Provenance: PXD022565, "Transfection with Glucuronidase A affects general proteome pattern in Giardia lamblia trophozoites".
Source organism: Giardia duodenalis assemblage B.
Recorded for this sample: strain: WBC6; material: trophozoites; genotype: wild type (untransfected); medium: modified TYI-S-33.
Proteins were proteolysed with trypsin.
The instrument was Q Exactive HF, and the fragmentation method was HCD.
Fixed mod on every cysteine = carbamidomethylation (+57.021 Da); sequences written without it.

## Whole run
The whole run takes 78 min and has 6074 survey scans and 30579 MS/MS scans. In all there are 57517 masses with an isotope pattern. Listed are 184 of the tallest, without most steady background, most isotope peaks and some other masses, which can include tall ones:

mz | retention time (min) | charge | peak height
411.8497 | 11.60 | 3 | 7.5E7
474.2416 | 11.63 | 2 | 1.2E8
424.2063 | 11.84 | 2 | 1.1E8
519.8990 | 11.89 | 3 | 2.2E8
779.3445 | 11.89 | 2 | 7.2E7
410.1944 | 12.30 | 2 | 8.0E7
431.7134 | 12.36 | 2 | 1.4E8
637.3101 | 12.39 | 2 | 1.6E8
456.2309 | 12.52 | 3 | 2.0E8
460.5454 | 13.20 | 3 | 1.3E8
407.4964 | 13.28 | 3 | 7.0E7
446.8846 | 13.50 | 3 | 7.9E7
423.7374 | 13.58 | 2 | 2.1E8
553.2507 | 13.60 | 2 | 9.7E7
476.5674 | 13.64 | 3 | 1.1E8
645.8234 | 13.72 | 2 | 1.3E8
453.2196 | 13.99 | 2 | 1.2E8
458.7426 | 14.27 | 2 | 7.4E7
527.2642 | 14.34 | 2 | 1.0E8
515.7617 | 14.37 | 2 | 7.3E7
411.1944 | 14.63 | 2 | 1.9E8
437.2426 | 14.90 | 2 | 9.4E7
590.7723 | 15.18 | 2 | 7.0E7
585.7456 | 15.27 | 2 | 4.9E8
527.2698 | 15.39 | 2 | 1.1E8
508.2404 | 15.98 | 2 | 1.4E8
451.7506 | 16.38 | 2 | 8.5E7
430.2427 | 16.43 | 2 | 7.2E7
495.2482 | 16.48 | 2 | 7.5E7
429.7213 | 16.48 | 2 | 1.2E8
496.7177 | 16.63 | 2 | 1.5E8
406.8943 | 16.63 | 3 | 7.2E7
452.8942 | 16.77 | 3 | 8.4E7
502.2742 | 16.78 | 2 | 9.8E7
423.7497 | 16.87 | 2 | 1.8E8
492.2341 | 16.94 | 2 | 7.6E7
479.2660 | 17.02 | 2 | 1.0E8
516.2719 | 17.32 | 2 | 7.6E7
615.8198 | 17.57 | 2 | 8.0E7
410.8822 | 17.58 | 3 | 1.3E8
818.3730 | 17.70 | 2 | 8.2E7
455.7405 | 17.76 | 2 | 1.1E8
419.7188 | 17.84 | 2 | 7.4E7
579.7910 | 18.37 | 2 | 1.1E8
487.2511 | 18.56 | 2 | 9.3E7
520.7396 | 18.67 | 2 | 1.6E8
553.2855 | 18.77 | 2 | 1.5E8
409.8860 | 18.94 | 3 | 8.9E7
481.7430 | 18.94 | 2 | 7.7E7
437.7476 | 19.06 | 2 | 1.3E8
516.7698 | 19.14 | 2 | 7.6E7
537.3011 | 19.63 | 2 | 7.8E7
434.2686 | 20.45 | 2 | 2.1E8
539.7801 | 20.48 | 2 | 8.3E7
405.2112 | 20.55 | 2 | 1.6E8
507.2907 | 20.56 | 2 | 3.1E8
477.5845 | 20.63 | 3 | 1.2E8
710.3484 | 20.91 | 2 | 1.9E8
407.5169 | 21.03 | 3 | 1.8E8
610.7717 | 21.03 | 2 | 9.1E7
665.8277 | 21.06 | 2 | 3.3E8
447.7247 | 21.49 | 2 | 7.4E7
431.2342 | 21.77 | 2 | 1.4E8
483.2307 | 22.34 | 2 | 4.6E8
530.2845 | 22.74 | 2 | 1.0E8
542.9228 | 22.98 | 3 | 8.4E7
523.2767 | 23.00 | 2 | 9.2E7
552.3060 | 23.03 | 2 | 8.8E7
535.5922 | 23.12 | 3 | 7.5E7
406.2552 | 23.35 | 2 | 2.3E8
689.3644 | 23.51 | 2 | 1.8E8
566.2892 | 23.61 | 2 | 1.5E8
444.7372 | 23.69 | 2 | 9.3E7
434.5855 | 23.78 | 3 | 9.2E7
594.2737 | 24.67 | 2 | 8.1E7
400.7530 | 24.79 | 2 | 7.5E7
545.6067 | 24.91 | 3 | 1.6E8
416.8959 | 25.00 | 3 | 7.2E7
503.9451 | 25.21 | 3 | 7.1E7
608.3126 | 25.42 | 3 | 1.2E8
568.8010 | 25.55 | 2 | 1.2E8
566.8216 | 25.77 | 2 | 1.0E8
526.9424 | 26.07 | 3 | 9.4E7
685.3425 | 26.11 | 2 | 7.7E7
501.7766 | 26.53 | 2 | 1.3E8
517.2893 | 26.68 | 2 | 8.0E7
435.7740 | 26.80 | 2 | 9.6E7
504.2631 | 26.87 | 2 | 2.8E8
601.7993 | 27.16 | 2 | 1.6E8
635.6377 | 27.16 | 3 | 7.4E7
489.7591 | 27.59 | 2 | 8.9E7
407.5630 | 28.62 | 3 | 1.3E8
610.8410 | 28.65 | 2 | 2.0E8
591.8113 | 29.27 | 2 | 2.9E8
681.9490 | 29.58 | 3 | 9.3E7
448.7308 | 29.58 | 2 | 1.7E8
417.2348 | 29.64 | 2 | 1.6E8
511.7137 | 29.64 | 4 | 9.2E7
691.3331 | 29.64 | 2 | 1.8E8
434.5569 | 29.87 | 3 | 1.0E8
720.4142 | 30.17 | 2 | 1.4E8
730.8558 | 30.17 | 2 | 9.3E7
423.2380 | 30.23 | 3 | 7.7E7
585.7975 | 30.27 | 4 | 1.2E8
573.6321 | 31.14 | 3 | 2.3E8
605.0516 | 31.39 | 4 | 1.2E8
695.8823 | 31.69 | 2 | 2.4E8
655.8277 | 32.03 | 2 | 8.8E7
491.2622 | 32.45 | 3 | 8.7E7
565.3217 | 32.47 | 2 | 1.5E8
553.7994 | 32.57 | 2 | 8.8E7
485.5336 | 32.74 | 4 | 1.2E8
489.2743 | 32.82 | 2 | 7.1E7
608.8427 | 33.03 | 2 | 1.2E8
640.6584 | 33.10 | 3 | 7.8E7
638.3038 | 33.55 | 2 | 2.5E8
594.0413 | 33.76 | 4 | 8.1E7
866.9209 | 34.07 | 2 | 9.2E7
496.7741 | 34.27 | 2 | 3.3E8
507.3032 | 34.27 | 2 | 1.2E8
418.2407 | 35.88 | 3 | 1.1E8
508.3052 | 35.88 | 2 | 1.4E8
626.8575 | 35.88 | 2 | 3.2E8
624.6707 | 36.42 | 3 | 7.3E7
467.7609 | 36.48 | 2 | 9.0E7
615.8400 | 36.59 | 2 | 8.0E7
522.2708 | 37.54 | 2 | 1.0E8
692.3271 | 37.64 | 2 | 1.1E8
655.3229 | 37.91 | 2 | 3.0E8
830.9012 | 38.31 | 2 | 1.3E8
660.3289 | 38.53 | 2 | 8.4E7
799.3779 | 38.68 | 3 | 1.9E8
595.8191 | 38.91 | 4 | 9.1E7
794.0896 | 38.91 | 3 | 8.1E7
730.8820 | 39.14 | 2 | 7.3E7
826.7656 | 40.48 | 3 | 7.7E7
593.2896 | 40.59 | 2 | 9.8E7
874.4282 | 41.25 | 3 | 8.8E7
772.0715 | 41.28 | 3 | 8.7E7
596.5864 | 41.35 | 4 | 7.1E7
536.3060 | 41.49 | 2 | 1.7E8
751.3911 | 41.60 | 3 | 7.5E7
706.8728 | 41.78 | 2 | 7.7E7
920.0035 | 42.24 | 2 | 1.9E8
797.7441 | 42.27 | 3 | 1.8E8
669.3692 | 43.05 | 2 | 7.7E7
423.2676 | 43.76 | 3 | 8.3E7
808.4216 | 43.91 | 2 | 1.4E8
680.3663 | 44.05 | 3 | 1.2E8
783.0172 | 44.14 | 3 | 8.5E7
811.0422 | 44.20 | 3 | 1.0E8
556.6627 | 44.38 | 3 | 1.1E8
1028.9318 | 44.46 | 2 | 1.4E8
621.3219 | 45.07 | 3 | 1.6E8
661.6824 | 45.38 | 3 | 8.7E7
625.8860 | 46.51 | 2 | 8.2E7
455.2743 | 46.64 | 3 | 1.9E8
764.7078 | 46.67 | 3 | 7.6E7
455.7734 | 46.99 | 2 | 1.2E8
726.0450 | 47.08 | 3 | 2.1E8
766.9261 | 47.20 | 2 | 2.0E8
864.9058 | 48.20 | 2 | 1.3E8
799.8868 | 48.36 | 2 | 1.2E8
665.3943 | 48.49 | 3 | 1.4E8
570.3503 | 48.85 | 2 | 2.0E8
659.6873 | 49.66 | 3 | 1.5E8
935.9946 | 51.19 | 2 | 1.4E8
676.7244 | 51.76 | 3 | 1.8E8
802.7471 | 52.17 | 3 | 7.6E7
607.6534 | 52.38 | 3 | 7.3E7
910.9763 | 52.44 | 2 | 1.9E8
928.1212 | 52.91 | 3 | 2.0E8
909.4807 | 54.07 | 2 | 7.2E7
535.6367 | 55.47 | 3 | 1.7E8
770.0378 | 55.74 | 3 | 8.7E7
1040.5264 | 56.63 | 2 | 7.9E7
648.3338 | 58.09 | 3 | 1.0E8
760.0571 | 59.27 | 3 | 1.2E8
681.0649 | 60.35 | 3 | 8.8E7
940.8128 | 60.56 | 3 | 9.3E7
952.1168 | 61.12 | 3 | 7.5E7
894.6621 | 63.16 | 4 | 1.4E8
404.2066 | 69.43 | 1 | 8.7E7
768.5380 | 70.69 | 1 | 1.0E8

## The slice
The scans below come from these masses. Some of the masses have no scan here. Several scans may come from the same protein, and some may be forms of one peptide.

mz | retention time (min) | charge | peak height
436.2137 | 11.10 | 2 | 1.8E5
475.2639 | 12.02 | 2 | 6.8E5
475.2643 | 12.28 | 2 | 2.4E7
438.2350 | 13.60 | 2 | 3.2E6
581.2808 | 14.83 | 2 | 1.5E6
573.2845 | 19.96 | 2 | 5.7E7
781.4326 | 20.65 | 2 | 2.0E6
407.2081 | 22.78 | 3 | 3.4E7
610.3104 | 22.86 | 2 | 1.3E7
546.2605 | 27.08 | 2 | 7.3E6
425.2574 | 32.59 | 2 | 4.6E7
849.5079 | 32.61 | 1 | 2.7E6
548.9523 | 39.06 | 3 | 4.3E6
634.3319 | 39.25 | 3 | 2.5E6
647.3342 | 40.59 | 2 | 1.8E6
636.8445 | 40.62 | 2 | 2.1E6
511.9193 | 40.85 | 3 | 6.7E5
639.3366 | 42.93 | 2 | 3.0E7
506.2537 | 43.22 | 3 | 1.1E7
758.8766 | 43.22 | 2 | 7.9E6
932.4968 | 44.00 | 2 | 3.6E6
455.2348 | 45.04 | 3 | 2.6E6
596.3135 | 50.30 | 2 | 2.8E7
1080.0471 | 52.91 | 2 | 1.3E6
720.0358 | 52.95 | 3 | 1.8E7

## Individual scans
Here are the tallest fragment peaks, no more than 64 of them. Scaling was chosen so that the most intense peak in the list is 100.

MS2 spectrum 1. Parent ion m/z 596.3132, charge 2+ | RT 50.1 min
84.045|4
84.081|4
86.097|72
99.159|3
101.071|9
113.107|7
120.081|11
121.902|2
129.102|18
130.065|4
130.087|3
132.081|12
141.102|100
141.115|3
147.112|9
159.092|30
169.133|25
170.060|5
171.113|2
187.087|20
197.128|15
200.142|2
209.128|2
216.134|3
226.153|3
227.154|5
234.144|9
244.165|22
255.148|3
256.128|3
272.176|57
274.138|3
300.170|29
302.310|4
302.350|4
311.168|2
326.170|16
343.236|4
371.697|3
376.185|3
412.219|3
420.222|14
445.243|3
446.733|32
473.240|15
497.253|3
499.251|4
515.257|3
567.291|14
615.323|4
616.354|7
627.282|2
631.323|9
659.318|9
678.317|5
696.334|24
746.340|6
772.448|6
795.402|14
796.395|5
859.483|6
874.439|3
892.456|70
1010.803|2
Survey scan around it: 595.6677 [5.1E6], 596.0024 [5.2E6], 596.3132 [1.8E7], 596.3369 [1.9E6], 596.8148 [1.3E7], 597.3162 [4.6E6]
Interpreted peaks:
y1	147.112
y2	234.144
y3	420.222
y4	567.291
y5	696.334
y6	795.402
y7	892.456
y7^2	446.733
b2	300.170
y1-18	129.102
y1-17	130.087
y2-18	216.134
y5-18	678.317
y7-18	874.439
a2	272.176
int(PV-28)	169.133
int(PV)	197.128
int(PVE)	326.170
int(VEF)	376.185
int(PVEF)	473.240
int(PVEFW)	659.318
imm. E-18	84.045
imm. K-17	84.081
imm. L/I	86.097
imm. F	120.081
imm. W	159.092
Proposed peptide: IWPVEFWSK
P(correct): 99%

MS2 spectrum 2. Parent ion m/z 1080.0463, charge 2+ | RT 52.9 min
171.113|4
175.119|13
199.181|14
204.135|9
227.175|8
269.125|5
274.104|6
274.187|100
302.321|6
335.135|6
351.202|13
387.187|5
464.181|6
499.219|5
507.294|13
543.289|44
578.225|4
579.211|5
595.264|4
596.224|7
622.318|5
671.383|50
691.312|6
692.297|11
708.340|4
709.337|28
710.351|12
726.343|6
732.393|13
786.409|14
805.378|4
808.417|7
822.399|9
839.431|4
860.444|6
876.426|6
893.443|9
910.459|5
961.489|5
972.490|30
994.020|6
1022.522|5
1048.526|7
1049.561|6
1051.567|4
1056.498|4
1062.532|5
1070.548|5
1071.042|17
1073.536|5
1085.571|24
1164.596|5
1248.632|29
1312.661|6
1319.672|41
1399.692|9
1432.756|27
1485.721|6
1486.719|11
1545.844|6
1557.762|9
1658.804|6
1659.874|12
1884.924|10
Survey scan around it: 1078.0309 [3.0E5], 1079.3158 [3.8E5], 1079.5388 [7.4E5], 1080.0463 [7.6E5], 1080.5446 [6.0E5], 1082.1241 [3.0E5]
Interpreted peaks:
y1	175.119
y2	274.187
y5	543.289
y6	671.383
y7	786.409
y8	972.490
y9	1085.571
y10	1248.632
y11	1319.672
y12	1432.756
y13	1545.844
y14	1659.874
y17^2	994.020
y18^2	1022.522
b3	269.125
b5	499.219
b7	726.343
b8	839.431
b9	910.459
b10	1073.536
b14^2	808.417
b17	1884.924
b6-17	596.224
b7-18	708.340
b8-17	822.399
b9-17	893.443
b10-17	1056.498
parent-18^2	1070.548
parent-17^2	1071.042
int(LL-28)	199.181
int(LL)	227.175
Proposed peptide: NGPTENLLAYLWDKPGDVR picked at isotope +1
P(correct): 99%

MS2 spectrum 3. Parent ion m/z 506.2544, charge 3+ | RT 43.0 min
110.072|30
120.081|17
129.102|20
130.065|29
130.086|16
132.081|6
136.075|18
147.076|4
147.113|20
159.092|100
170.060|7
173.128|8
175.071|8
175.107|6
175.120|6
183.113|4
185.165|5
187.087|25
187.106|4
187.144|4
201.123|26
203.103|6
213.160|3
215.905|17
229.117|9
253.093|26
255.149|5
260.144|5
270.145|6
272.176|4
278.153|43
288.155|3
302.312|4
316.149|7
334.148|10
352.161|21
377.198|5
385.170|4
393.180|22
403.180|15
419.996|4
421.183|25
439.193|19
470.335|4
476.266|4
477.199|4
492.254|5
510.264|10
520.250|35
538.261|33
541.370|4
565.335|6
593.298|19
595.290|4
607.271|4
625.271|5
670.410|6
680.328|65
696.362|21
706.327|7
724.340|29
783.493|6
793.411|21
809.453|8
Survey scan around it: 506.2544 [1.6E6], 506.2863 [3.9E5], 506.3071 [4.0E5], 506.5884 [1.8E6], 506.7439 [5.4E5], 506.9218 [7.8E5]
Interpreted peaks:
y1	147.113
y2	278.153
y3	393.180
y5	593.298
y6	680.328
y7	793.411
b2	253.093
b3	352.161
b4	439.193
b5	538.261
b6	724.340
y1-18	129.102
y1-17	130.086
y2-18	260.144
b3-18	334.148
b4-18	421.183
b5-18	520.250
b6-18	706.327
a5	510.264
int(SS-28)	147.076
int(LS-28)	173.128
int(SS)	175.071
int(LS-18)	183.113
int(VS)	187.106
int(LS)	201.123
int(ID)	229.117
int(LSS-18)	270.145
int(LSS)	288.155
int(SID)	316.149
int(SSID)	403.180
imm. H	110.072
imm. W	159.092
Proposed peptide: HDVSVWLSSIDMK
P(correct): 99%

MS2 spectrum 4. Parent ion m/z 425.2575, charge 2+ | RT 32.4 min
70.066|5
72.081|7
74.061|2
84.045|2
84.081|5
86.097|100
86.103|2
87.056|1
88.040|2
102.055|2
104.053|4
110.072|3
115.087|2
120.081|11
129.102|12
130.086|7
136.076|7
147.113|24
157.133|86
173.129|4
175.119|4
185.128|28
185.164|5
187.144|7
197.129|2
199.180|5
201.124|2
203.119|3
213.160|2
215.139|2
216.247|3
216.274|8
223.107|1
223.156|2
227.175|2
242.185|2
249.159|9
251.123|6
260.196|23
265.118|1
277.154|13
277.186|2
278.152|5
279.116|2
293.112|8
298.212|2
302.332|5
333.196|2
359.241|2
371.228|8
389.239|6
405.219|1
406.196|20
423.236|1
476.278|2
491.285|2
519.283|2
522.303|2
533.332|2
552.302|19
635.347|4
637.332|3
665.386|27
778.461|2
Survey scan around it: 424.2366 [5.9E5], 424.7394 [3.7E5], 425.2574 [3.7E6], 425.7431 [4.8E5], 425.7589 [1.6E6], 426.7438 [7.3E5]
Interpreted peaks:
y1	147.113
y2	260.196
y3	389.239
y4	552.302
y5	665.386
y5^2	333.196
b2	185.128
b3	298.212
y1-18	129.102
y1-17	130.086
y2-18	242.185
y3-18	371.228
a2	157.133
int(LL-28)	199.180
int(LL)	227.175
int(LY-28)	249.159
int(YE-28)	265.118
int(LY)	277.154
int(YE)	293.112
int(LYE)	406.196
int(LLYE)	519.283
imm. E-18	84.045
imm. K-17	84.081
imm. L/I	86.097
imm. E	102.055
imm. Y	136.076
Proposed peptide: ALLYEIK
P(correct): 95%

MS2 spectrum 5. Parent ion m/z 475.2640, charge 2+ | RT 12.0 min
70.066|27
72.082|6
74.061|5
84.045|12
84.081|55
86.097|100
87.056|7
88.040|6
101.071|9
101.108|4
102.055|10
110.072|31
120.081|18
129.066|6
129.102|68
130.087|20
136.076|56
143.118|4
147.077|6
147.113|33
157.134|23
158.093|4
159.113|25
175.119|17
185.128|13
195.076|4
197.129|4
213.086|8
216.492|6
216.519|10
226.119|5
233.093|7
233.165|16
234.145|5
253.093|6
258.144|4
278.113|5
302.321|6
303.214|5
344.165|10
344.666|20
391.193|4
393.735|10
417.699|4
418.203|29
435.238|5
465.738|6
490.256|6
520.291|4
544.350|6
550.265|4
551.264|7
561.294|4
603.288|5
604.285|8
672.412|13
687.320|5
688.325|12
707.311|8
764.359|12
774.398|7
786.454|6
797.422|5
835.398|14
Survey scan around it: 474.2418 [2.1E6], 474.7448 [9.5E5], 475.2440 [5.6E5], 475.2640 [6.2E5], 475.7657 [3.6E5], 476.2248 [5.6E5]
Interpreted peaks:
y1	147.113
y2	303.214
y4	544.350
y5	672.412
y6	786.454
y6^2	393.735
b2	278.113
y1-18	129.102
y1-17	130.087
imm. Q-17	84.045
imm. K-17	84.081
imm. L/I	86.097
imm. N	87.056
imm. Q	101.071
imm. K	101.108
imm. Y	136.076
Proposed peptide: YNQQLRK
P(correct): 99%

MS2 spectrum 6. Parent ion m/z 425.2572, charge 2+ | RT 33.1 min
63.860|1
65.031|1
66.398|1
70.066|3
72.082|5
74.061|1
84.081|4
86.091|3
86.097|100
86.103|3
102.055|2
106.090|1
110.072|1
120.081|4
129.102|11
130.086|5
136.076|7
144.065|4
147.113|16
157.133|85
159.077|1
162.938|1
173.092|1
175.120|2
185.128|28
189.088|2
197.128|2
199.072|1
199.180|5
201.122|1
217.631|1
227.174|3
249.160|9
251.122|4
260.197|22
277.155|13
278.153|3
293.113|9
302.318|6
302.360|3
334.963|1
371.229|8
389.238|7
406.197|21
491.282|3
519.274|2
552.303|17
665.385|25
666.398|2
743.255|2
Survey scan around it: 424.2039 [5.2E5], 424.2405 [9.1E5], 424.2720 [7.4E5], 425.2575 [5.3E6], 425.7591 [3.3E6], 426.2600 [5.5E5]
Same precursor as scan 4. Shared peaks include scan 4's b2, y1, y2, y3, y4 and y5.
Interpreted peaks:
y1	147.113
y2	260.197
y3	389.238
y4	552.303
y5	665.385
b2	185.128
y1-18	129.102
y1-17	130.086
y3-18	371.229
a2	157.133
int(LL-28)	199.180
int(LL)	227.174
int(LY-28)	249.160
int(LY)	277.155
int(YE)	293.113
int(LYE)	406.197
imm. K-17	84.081
imm. L/I	86.097
imm. E	102.055
imm. Y	136.076
Proposed peptide: ALLYEIK
P(correct): 95%

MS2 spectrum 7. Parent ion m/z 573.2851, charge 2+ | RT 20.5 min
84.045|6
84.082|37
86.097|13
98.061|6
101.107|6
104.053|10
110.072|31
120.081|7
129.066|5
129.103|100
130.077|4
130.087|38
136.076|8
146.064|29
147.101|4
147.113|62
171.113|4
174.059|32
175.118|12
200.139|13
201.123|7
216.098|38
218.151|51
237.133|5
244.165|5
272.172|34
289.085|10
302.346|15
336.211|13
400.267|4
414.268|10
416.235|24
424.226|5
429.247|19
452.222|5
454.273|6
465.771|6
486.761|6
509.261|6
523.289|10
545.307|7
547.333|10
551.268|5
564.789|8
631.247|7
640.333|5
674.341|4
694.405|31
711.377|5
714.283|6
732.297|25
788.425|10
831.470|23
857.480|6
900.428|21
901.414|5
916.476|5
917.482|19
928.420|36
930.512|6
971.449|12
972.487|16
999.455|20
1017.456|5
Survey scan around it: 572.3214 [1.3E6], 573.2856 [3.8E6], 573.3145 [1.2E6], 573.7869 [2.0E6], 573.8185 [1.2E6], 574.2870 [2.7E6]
Interpreted peaks:
y1	147.113
y2	218.151
y4	414.268
y6^2	336.211
y8	857.480
y8^2	429.247
y9^2	486.761
b1	174.059
b2	289.085
b5	631.247
b6	732.297
b8	928.420
b9	999.455
y1-18	129.103
y1-17	130.087
y2-18	200.139
y2-17	201.123
b6-18	714.283
a1	146.064
a8	900.428
int(RTPV)	454.273
imm. K-17	84.082
imm. K	101.107
imm. M	104.053
Proposed peptide: (ac)-MDADRTPVAK
P(correct): 99%

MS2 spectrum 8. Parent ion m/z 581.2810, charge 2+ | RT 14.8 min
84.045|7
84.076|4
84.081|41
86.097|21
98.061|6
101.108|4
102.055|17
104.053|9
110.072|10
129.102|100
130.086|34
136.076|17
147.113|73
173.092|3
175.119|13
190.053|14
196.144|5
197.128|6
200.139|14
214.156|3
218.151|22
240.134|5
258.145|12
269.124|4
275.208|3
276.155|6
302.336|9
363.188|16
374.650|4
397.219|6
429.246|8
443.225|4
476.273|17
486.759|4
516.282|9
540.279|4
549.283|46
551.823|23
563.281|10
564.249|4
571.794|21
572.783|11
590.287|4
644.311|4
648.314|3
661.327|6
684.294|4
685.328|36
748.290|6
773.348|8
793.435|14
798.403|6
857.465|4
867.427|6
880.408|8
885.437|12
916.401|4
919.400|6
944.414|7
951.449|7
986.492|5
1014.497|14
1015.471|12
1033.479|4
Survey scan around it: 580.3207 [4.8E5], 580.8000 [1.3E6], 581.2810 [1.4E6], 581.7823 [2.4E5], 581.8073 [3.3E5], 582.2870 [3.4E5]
Against scan 7, this peptide measures about 15.99 Da heavier. Shared peaks include that scan's y1, y2, y8^2 and y9^2. Shifted by that mass: that scan's b1 to 190.053, b6 to 748.290, b8 to 944.414.
Interpreted peaks:
y1	147.113
y2	218.151
y8^2	429.246
y9^2	486.759
b1	190.053
b6	748.290
b6^2	374.650
b8	944.414
y1-18	129.102
y1-17	130.086
y2-18	200.139
b6-64	684.294
b9-64	951.449
parent-64^2	549.283
imm. K-17	84.081
imm. K	101.108
imm. M	104.053
Proposed peptide: (ac)-M(ox)DADRTPVAK
P(correct): 98%
Another precursor seems to contribute: ERLNGDISEK (2+), giving y2 276.155, y3 363.188, y4 476.273, b6 685.328, b8 885.437

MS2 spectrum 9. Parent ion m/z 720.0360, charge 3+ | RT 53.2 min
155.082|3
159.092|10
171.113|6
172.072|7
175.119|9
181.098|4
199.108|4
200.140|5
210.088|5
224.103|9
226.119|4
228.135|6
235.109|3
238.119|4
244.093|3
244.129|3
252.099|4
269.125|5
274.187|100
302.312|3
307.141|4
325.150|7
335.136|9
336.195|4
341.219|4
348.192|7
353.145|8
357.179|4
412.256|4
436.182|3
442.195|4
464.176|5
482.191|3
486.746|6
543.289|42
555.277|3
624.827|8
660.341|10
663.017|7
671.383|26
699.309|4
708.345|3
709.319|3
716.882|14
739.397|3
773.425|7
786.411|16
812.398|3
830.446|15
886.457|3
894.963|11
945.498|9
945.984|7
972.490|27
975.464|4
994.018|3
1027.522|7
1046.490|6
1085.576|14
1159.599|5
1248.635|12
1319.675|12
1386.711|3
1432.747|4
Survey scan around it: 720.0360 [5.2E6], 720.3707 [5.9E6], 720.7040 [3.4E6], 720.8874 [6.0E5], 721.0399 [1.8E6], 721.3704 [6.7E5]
Interpreted peaks:
y1	175.119
y2	274.187
y5	543.289
y6	671.383
y6^2	336.195
y7	786.411
y8	972.490
y8^2	486.746
y9	1085.576
y10	1248.635
y10^2	624.827
y11	1319.675
y11^2	660.341
y12	1432.747
y12^2	716.882
y13^2	773.425
y14^2	830.446
y15^2	894.963
y16^2	945.498
y17^2	994.018
y17^3	663.017
b2	172.072
b3	269.125
y15-17^2	886.457
b3-17	252.099
b4-17	353.145
b5-17	482.191
b7-17	709.319
int(GP)	155.082
int(PT-28)	171.113
int(PT-18)	181.098
int(PT)	199.108
int(NL-28)	200.140
int(NL)	228.135
int(AY)	235.109
int(EN)	244.093
int(DK)	244.129
int(NLL)	341.219
int(LAY)	348.192
int(ENL)	357.179
int(NLLA)	412.256
int(PTEN)	442.195
int(PTENL)	555.277
imm. W	159.092
Proposed peptide: NGPTENLLAYLWDKPGDVR
P(correct): 99%

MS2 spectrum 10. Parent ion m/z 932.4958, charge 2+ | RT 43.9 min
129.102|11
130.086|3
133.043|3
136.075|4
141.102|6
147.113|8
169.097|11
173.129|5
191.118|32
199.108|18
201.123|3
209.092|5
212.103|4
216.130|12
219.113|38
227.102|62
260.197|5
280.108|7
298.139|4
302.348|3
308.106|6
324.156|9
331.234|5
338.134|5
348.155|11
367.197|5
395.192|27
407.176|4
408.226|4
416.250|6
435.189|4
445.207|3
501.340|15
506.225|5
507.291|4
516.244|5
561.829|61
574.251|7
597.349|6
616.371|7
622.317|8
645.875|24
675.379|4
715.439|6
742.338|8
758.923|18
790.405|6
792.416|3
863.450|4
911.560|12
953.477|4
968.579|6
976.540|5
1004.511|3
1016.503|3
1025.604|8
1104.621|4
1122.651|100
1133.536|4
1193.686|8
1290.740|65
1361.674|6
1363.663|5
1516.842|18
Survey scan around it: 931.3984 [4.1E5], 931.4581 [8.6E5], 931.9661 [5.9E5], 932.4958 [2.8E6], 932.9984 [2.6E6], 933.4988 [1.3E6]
Interpreted peaks:
y1	147.113
y2	260.197
y3	331.234
y5	501.340
y6	616.371
y7	715.439
y9	911.560
y10	968.579
y11	1025.604
y12	1122.651
y12^2	561.829
y13	1193.686
y13^2	597.349
y14	1290.740
y14^2	645.875
y16	1516.842
y16^2	758.923
b2	219.113
b3	348.155
b4	445.207
b5	574.251
b7	742.338
b14	1363.663
y1-18	129.102
y1-17	130.086
a2	191.118
int(PA-28)	141.102
int(PA)	169.097
int(EP-28)	199.108
int(EP-18)	209.092
int(PGG)	212.103
int(EP)	227.102
int(EPA)	298.139
int(PEP)	324.156
int(PEPA)	395.192
int(PGGPV)	408.226
int(PGGPVV)	507.291
Proposed peptide: AFEPEPAPGGPVVDGLALK
P(correct): 99%

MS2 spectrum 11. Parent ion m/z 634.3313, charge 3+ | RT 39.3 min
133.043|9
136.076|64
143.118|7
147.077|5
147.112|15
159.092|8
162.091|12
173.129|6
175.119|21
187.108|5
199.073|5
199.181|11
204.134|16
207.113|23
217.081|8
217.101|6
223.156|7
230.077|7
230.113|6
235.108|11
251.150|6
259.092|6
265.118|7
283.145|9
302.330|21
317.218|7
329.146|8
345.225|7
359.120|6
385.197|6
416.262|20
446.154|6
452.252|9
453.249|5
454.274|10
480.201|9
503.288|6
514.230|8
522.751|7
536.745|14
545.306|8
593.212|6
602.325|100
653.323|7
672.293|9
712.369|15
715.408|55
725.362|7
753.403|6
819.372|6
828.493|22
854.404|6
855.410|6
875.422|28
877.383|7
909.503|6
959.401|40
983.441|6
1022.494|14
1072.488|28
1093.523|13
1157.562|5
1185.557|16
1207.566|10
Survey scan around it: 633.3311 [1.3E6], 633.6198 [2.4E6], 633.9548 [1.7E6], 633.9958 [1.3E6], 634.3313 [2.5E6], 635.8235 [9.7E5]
Interpreted peaks:
y1	175.119
y3	345.225
y4	416.262
y5	545.306
y6	602.325
y7	715.408
y8	828.493
b3	385.197
b8	959.401
b8^2	480.201
b9	1072.488
b9^2	536.745
b10	1185.557
imm. C(cam)	133.043
Proposed peptide: NNRPSTCELLLGEAGLR picked at isotope +1
P(correct): 99%

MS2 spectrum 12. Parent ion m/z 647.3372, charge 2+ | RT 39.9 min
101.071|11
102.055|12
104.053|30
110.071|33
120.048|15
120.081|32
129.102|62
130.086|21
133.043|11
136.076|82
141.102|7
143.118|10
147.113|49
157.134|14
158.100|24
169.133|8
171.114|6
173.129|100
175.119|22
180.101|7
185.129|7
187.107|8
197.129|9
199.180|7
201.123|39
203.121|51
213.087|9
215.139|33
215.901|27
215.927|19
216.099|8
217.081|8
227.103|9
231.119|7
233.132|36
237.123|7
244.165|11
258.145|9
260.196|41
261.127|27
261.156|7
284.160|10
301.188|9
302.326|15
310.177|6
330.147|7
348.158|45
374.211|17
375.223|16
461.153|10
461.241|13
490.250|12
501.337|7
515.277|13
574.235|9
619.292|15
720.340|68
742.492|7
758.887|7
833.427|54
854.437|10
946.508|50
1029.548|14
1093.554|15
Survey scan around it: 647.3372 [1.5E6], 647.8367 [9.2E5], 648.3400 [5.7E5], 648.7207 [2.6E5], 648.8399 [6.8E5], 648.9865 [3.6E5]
Interpreted peaks:
y1	147.113
y2	260.196
y3	375.223
y4	490.250
y5	619.292
y6	720.340
y7	833.427
y8	946.508
b2	201.123
b3	348.158
b4	461.241
y1-18	129.102
y1-17	130.086
y9-64	1029.548
b3-64	284.160
b3-18	330.147
a2	173.129
int(LT-18)	197.129
int(LT)	215.139
int(LM(ox)-28)	233.132
int(LM(ox))	261.127
int(LM(ox)L)	374.211
int(TEDD)	461.153
imm. E	102.055
imm. M	104.053
Proposed peptide: SLM(ox)LLTEDDLK
P(correct): 99%

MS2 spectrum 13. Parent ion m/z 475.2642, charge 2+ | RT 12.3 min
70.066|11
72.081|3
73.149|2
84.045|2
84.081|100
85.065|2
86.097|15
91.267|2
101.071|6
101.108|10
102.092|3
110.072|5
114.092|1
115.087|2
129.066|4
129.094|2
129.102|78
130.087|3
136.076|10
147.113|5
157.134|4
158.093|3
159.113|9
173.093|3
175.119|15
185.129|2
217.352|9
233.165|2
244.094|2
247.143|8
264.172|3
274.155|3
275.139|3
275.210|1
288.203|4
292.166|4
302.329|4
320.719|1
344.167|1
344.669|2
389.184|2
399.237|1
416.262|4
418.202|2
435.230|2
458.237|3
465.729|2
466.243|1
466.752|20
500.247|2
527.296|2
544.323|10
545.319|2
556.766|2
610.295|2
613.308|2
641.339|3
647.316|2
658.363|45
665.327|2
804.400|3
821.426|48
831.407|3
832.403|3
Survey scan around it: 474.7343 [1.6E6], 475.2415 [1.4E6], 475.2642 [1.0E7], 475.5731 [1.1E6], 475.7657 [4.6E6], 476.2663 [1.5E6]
Interpreted peaks:
y1	175.119
y2	288.203
y3	416.262
y4	544.323
y5	658.363
y6	821.426
b2	292.166
y1-17	158.093
y3-17	399.237
y4-17	527.296
y5-17	641.339
y6-17	804.400
b2-18	274.155
b2-17	275.139
b3-17	389.184
a1	101.108
a2	264.172
parent-17^2	466.752
imm. Q-17	84.045
imm. K-17	84.081
imm. L/I	86.097
imm. Q	101.071
imm. Y	136.076
Proposed peptide: KYNQQLR
P(correct): 99%

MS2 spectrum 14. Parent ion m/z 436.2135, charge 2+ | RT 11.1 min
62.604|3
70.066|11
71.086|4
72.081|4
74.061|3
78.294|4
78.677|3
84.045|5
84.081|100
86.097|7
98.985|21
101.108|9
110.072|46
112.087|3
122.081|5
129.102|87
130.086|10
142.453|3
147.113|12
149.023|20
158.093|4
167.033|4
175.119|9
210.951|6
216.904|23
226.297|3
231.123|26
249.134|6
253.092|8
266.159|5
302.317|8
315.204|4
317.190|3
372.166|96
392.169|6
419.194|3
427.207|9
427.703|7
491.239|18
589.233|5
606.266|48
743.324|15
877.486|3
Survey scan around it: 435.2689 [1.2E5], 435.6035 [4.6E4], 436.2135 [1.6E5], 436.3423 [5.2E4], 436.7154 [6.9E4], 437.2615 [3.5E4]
Interpreted peaks:
y1	175.119
y3	392.169
y4	491.239
y5	606.266
y6	743.324
y6^2	372.166
b2	266.159
y1-17	158.093
y5-17	589.233
b2-17	249.134
a1	101.108
parent-18^2	427.207
parent-17^2	427.703
int(HD)	253.092
imm. V	72.081
imm. K-17	84.081
imm. H	110.072
imm. R-17	112.087
Proposed peptide: KHDVCGR
P(correct): 99%

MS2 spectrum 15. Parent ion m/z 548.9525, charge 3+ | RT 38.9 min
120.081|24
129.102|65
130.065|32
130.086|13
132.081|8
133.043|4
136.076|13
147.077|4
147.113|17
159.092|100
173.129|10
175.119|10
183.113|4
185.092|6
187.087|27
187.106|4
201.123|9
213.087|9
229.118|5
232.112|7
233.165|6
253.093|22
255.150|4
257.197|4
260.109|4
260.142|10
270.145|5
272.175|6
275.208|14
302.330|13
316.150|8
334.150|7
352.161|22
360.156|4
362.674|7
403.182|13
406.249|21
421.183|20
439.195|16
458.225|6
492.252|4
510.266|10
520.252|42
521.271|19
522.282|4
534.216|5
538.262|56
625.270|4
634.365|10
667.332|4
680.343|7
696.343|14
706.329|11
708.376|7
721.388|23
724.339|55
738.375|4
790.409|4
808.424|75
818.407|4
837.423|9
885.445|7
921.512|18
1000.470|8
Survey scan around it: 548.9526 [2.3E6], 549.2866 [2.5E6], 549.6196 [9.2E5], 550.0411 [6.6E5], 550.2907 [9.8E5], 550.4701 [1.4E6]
Relative to scan 3, the neutral mass is about 128.09 Da heavier. The peaks in common include that scan's b2, b3, b4, b5, b6 and y1. Moved by the same mass: scan 3's y2 to 406.249 (y3 here), y3 to 521.271 (y4 here), y5 to 721.388 (y6 here), y6 to 808.424 (y7 here), y7 to 921.512 (y8 here).
Interpreted peaks:
y1	147.113
y2	275.208
y3	406.249
y4	521.271
y5	634.365
y6	721.388
y7	808.424
y8	921.512
b2	253.093
b3	352.161
b4	439.195
b5	538.262
b6	724.339
b6^2	362.674
b7	837.423
y1-18	129.102
y1-17	130.086
y2-18	257.197
y7-18	790.409
b3-18	334.150
b4-18	421.183
b5-18	520.252
b6-18	706.329
a5	510.266
a6	696.343
int(LS-28)	173.129
int(LS-18)	183.113
int(VS)	187.106
int(LS)	201.123
int(ID)	229.118
int(MK)	260.142
int(SID)	316.150
int(IDM)	360.156
int(SSID)	403.182
imm. W	159.092
Proposed peptide: HDVSVWLSSIDMKK
P(correct): 99%

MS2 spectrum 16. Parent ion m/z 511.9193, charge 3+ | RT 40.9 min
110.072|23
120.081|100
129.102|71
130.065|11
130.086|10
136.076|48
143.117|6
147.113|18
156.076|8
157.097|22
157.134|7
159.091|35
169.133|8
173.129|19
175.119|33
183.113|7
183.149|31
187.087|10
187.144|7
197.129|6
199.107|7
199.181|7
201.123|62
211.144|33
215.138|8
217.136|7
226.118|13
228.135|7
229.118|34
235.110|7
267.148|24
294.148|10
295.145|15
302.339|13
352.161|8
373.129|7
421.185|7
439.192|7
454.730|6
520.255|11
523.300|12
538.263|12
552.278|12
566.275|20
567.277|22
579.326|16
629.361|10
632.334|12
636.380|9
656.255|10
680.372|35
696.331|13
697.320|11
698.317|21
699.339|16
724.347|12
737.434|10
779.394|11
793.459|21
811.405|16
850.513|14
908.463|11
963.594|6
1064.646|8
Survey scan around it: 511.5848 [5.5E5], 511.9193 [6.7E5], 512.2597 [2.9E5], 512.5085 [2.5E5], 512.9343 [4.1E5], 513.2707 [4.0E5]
Interpreted peaks:
y1	147.113
y2	294.148
y6	696.331
b3	352.161
b4	439.192
b5	538.263
b6	724.347
y1-18	129.102
y1-17	130.086
b4-18	421.185
b5-18	520.255
imm. H	110.072
imm. W	159.091
Proposed peptide: HDVSVWLSSIDM(ox)K picked at isotope +1
P(correct): 90%

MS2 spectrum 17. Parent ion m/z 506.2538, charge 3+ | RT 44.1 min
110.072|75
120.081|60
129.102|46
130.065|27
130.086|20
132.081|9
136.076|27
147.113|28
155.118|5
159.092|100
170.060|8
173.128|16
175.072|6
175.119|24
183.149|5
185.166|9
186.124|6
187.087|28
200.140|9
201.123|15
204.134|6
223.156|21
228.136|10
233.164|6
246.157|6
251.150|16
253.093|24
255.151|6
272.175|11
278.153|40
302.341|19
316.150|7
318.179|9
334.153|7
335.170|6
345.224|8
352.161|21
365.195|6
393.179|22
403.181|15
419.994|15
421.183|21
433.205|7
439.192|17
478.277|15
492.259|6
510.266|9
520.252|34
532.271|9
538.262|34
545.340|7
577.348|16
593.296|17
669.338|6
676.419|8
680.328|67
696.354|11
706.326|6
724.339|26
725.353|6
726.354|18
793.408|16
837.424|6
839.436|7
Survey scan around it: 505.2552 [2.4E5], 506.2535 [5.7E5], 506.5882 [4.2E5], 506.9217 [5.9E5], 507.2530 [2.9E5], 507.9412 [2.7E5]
The same precursor as scan 3. Recurring here: scan 3's b5, b6, y1, y2, y3, y5, y6 and y7.
Interpreted peaks:
y1	147.113
y2	278.153
y3	393.179
y5	593.296
y6	680.328
y7	793.408
b2	253.093
b3	352.161
b4	439.192
b5	538.262
b6	724.339
b7	837.424
y1-18	129.102
y1-17	130.086
b3-18	334.153
b4-18	421.183
b5-18	520.252
b6-18	706.326
a5	510.266
int(LS-28)	173.128
int(SS)	175.072
int(LS)	201.123
int(SID)	316.150
int(SSID)	403.181
imm. H	110.072
imm. W	159.092
Proposed peptide: HDVSVWLSSIDMK
P(correct): 99%

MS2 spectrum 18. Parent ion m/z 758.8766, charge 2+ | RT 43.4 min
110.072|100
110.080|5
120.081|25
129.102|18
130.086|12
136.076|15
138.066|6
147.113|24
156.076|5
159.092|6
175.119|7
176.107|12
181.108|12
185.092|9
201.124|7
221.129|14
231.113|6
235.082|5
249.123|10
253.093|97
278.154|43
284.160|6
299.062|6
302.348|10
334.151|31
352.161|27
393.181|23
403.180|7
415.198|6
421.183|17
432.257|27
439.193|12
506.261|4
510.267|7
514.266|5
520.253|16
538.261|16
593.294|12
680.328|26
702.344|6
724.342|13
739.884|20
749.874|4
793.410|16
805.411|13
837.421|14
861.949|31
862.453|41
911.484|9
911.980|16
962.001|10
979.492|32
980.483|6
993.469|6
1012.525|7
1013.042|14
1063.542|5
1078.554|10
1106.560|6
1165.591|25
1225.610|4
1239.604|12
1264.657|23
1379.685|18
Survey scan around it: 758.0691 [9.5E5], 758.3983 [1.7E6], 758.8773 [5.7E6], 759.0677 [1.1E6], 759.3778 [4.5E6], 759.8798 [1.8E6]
The same neutral mass as scan 17, in a different charge state. Shared peaks include that scan's b6, b7, y1, y2, y3, y5, y6 and y7.
Interpreted peaks:
y1	147.113
y2	278.154
y3	393.181
y4	506.261
y5	593.294
y6	680.328
y7	793.410
y8	979.492
y9	1078.554
y10	1165.591
y11	1264.657
y12	1379.685
b2	253.093
b3	352.161
b4	439.193
b5	538.261
b6	724.342
b7	837.421
b11	1239.604
y1-18	129.102
y1-17	130.086
b2-18	235.082
b3-18	334.151
b4-18	421.183
b5-18	520.253
b9-18	993.469
b10-18	1106.560
a5	510.267
parent-18^2	749.874
int(LS)	201.124
int(SSID)	403.180
imm. H	110.072
imm. W	159.092
Proposed peptide: HDVSVWLSSIDMK
P(correct): 99%

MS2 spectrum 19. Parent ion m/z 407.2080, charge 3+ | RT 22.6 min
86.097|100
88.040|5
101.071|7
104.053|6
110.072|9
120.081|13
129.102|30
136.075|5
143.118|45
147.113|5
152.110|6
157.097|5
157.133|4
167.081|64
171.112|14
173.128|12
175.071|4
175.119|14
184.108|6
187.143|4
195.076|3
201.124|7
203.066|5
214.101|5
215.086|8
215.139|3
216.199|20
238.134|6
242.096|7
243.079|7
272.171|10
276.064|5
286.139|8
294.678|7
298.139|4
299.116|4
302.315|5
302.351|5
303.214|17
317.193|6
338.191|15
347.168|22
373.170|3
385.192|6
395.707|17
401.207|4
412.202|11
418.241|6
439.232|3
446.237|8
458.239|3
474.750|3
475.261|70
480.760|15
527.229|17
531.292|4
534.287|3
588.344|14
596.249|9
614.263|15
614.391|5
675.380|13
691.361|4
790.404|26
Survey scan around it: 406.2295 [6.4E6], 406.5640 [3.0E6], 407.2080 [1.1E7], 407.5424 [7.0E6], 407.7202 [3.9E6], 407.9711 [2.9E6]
Interpreted peaks:
y1	147.113
y2	303.214
y2^2	152.110
y3	418.241
y4	475.261
y4^2	238.134
y5	588.344
y5^2	294.678
y6	675.380
y6^2	338.191
y7	790.404
y7^2	395.707
y9^2	480.760
y1-18	129.102
y4-17	458.239
b2-18	242.096
b2-17	243.079
b3-18	299.116
b4-18	412.202
b5-18	527.229
b6-18	614.263
a1	101.071
parent-18^3	401.207
int(GI-28)	143.118
int(GI)	171.112
int(SL-28)	173.128
int(DS-28)	175.071
int(SL)	201.124
int(DS)	203.066
int(GID)	286.139
int(GIDS)	373.170
imm. L/I	86.097
imm. D	88.040
imm. M	104.053
Proposed peptide: QMGIDSLGDRK
P(correct): 99%

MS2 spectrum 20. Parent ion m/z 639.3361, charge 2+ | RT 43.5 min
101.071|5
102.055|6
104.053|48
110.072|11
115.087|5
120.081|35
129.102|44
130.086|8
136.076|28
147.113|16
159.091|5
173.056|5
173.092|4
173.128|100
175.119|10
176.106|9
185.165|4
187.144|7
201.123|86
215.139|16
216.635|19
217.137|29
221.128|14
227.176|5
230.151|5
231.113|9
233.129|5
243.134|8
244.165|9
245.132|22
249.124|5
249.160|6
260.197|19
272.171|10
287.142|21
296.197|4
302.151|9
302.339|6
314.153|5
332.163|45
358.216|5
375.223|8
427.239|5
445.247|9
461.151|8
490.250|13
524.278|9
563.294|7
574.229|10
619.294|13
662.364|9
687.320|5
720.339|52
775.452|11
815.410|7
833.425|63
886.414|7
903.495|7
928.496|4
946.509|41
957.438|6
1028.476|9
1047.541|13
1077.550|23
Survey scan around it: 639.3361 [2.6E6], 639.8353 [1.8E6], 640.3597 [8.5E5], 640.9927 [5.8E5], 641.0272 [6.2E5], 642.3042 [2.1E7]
Against scan 12, the neutral mass is about 16.00 Da lighter. Recurring here: that scan's y1, y2, y3, y4, y5, y6, y7 and y8. Moved by the same mass: that scan's b3 to 332.163, b4 to 445.247.
Interpreted peaks:
y1	147.113
y2	260.197
y3	375.223
y4	490.250
y5	619.294
y6	720.339
y7	833.425
y8	946.509
y9	1077.550
b2	201.123
b3	332.163
b4	445.247
y1-18	129.102
y1-17	130.086
y7-18	815.410
y8-18	928.496
b3-18	314.153
b4-18	427.239
a2	173.128
int(LT-28)	187.144
int(LT)	215.139
int(LM-28)	217.137
int(LL)	227.176
int(LM)	245.132
int(LML)	358.216
int(TEDD)	461.151
imm. E	102.055
imm. M	104.053
Proposed peptide: SLMLLTEDDLK
P(correct): 99%

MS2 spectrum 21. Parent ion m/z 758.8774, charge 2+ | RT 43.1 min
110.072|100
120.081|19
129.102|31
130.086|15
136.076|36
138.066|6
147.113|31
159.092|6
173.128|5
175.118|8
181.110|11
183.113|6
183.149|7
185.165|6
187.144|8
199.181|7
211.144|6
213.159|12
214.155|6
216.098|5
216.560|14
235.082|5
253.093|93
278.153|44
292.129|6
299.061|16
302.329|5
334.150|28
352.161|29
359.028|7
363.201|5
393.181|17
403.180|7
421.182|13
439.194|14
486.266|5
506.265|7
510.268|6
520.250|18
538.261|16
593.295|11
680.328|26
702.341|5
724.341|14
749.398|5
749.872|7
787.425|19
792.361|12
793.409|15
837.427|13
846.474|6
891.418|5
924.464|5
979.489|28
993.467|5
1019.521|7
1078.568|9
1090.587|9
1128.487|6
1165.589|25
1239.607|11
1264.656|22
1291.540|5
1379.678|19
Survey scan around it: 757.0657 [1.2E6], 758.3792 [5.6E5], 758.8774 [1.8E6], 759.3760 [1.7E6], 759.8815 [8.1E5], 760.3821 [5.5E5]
The same neutral mass as scan 17, in a different charge state. Shared peaks include scan 17's b6, b7, y1, y2, y3, y5, y6 and y7.
Interpreted peaks:
y1	147.113
y2	278.153
y3	393.181
y4	506.265
y5	593.295
y6	680.328
y7	793.409
y8	979.489
y9	1078.568
y10	1165.589
y11	1264.656
y12	1379.678
b2	253.093
b3	352.161
b4	439.194
b5	538.261
b6	724.341
b7	837.427
b8	924.464
b11	1239.607
y1-18	129.102
y1-17	130.086
b2-18	235.082
b3-18	334.150
b4-18	421.182
b5-18	520.250
b9-18	993.467
a5	510.268
parent-18^2	749.872
int(SSID)	403.180
imm. H	110.072
imm. W	159.092
Proposed peptide: HDVSVWLSSIDMK
P(correct): 99%

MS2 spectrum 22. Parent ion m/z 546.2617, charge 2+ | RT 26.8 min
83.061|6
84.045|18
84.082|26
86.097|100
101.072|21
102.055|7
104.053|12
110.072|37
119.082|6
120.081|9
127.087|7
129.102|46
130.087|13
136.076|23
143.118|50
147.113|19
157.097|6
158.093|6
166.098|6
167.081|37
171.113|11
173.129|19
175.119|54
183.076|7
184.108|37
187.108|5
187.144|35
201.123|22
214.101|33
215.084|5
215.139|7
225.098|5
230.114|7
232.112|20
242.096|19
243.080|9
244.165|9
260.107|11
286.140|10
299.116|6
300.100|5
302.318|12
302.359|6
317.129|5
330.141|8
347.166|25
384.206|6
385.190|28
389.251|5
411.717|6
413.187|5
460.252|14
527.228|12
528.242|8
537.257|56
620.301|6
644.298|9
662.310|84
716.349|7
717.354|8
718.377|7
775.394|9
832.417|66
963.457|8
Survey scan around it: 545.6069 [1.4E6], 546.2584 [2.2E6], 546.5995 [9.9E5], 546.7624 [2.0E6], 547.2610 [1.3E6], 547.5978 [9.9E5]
Against scan 19, the neutral mass is about 128.09 Da lighter. Shifted by that mass: scan 19's y2 to 175.119 (y1 here), y4 to 347.166 (y3 here), y5 to 460.252 (y4 here), y7 to 662.310 (y6 here).
Interpreted peaks:
y1	175.119
y3	347.166
y4	460.252
y6	662.310
y7	775.394
y8	832.417
y9	963.457
b2	260.107
b3	317.129
y1-17	158.093
y3-17	330.141
y6-18	644.298
b2-18	242.096
b2-17	243.080
b3-18	299.116
b3-17	300.100
b4-17	413.187
b5-18	527.228
a1	101.072
a2	232.112
parent-18^2	537.257
int(GI-28)	143.118
int(GI)	171.113
int(SL-28)	173.129
int(SL)	201.123
int(GID)	286.140
imm. Q-17	84.045
imm. L/I	86.097
imm. M	104.053
Proposed peptide: QMGIDSLGDR
P(correct): 99%

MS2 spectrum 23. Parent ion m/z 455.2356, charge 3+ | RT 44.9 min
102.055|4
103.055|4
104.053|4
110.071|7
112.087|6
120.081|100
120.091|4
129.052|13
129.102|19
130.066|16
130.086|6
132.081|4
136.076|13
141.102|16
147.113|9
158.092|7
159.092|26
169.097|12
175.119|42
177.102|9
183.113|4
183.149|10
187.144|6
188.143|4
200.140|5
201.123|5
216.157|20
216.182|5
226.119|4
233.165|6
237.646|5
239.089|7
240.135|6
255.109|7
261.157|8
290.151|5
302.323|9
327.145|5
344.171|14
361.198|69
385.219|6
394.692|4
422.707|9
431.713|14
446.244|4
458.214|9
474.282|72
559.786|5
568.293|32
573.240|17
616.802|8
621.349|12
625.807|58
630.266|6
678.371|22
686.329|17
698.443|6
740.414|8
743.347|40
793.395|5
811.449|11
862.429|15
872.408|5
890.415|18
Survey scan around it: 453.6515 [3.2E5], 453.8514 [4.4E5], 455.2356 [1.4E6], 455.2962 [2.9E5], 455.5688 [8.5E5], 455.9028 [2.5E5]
Interpreted peaks:
y1	175.119
y2	361.198
y3	474.282
y3^2	237.646
y4	621.349
y5	678.371
y6	793.395
y8^2	568.293
y9^2	625.807
b3	385.219
b5	686.329
b6	743.347
b7	890.415
y1-17	158.092
y2-17	344.171
y8-17^2	559.786
y9-18^2	616.802
b7-18	872.408
a2	201.123
int(DRW)	458.214
int(DRWD)	573.240
imm. R-17	112.087
imm. F	120.081
imm. W	159.092
Proposed peptide: LDRWDGFLWR
P(correct): 99%

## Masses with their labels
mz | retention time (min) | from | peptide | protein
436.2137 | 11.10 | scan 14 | KHDVCGR | GTA-1/SAM domain protein (A0A132P0J8)
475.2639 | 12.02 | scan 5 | YNQQLRK | GTA-1/SAM domain protein (A0A132P0J8)
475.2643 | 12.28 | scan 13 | KYNQQLR | GTA-1/SAM domain protein (A0A132P0J8)
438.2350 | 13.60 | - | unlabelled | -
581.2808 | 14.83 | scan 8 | (ac)-M(ox)DADRTPVAK | GTA-1/SAM domain protein (A0A132P0J8)
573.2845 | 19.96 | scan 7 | (ac)-MDADRTPVAK | GTA-1/SAM domain protein (A0A132P0J8)
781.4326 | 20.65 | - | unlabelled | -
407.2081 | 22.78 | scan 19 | QMGIDSLGDRK | GTA-1/SAM domain protein (A0A132P0J8)
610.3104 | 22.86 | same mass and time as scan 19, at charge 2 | QMGIDSLGDRK | GTA-1/SAM domain protein (A0A132P0J8)
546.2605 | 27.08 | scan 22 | QMGIDSLGDR | GTA-1/SAM domain protein (A0A132P0J8)
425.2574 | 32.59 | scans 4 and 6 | ALLYEIK | GTA-1/SAM domain protein (A0A132P0J8)
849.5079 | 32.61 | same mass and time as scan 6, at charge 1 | ALLYEIK | GTA-1/SAM domain protein (A0A132P0J8)
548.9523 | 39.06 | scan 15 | HDVSVWLSSIDMKK | GTA-1/SAM domain protein (A0A132P0J8)
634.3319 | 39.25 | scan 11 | NNRPSTCELLLGEAGLR picked at isotope +1 | -
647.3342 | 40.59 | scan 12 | SLM(ox)LLTEDDLK | GTA-1/SAM domain protein (A0A132P0J8)
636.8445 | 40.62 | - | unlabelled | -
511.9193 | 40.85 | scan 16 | HDVSVWLSSIDM(ox)K picked at isotope +1 | GTA-1/SAM domain protein (A0A132P0J8)
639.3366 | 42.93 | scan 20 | SLMLLTEDDLK | GTA-1/SAM domain protein (A0A132P0J8)
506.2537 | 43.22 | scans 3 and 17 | HDVSVWLSSIDMK | GTA-1/SAM domain protein (A0A132P0J8)
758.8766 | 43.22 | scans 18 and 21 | HDVSVWLSSIDMK | GTA-1/SAM domain protein (A0A132P0J8)
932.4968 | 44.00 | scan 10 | AFEPEPAPGGPVVDGLALK | -
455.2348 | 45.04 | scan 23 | LDRWDGFLWR | GTA-1/SAM domain protein (A0A132P0J8)
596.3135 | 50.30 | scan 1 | IWPVEFWSK | GTA-1/SAM domain protein (A0A132P0J8)
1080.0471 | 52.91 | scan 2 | NGPTENLLAYLWDKPGDVR picked at isotope +1 | -
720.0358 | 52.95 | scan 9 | NGPTENLLAYLWDKPGDVR | -

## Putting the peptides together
- Scans 1, 3, 4, 5, 6, 7, 8, 12, 13, 14, 15, 16, 17, 18, 19, 20, 21, 22 and 23: 12 peptides of GTA-1/SAM domain protein (QR46_0135, A0A132P0J8). These scans cover residues 2-76 and 78-87 of its 182 residues.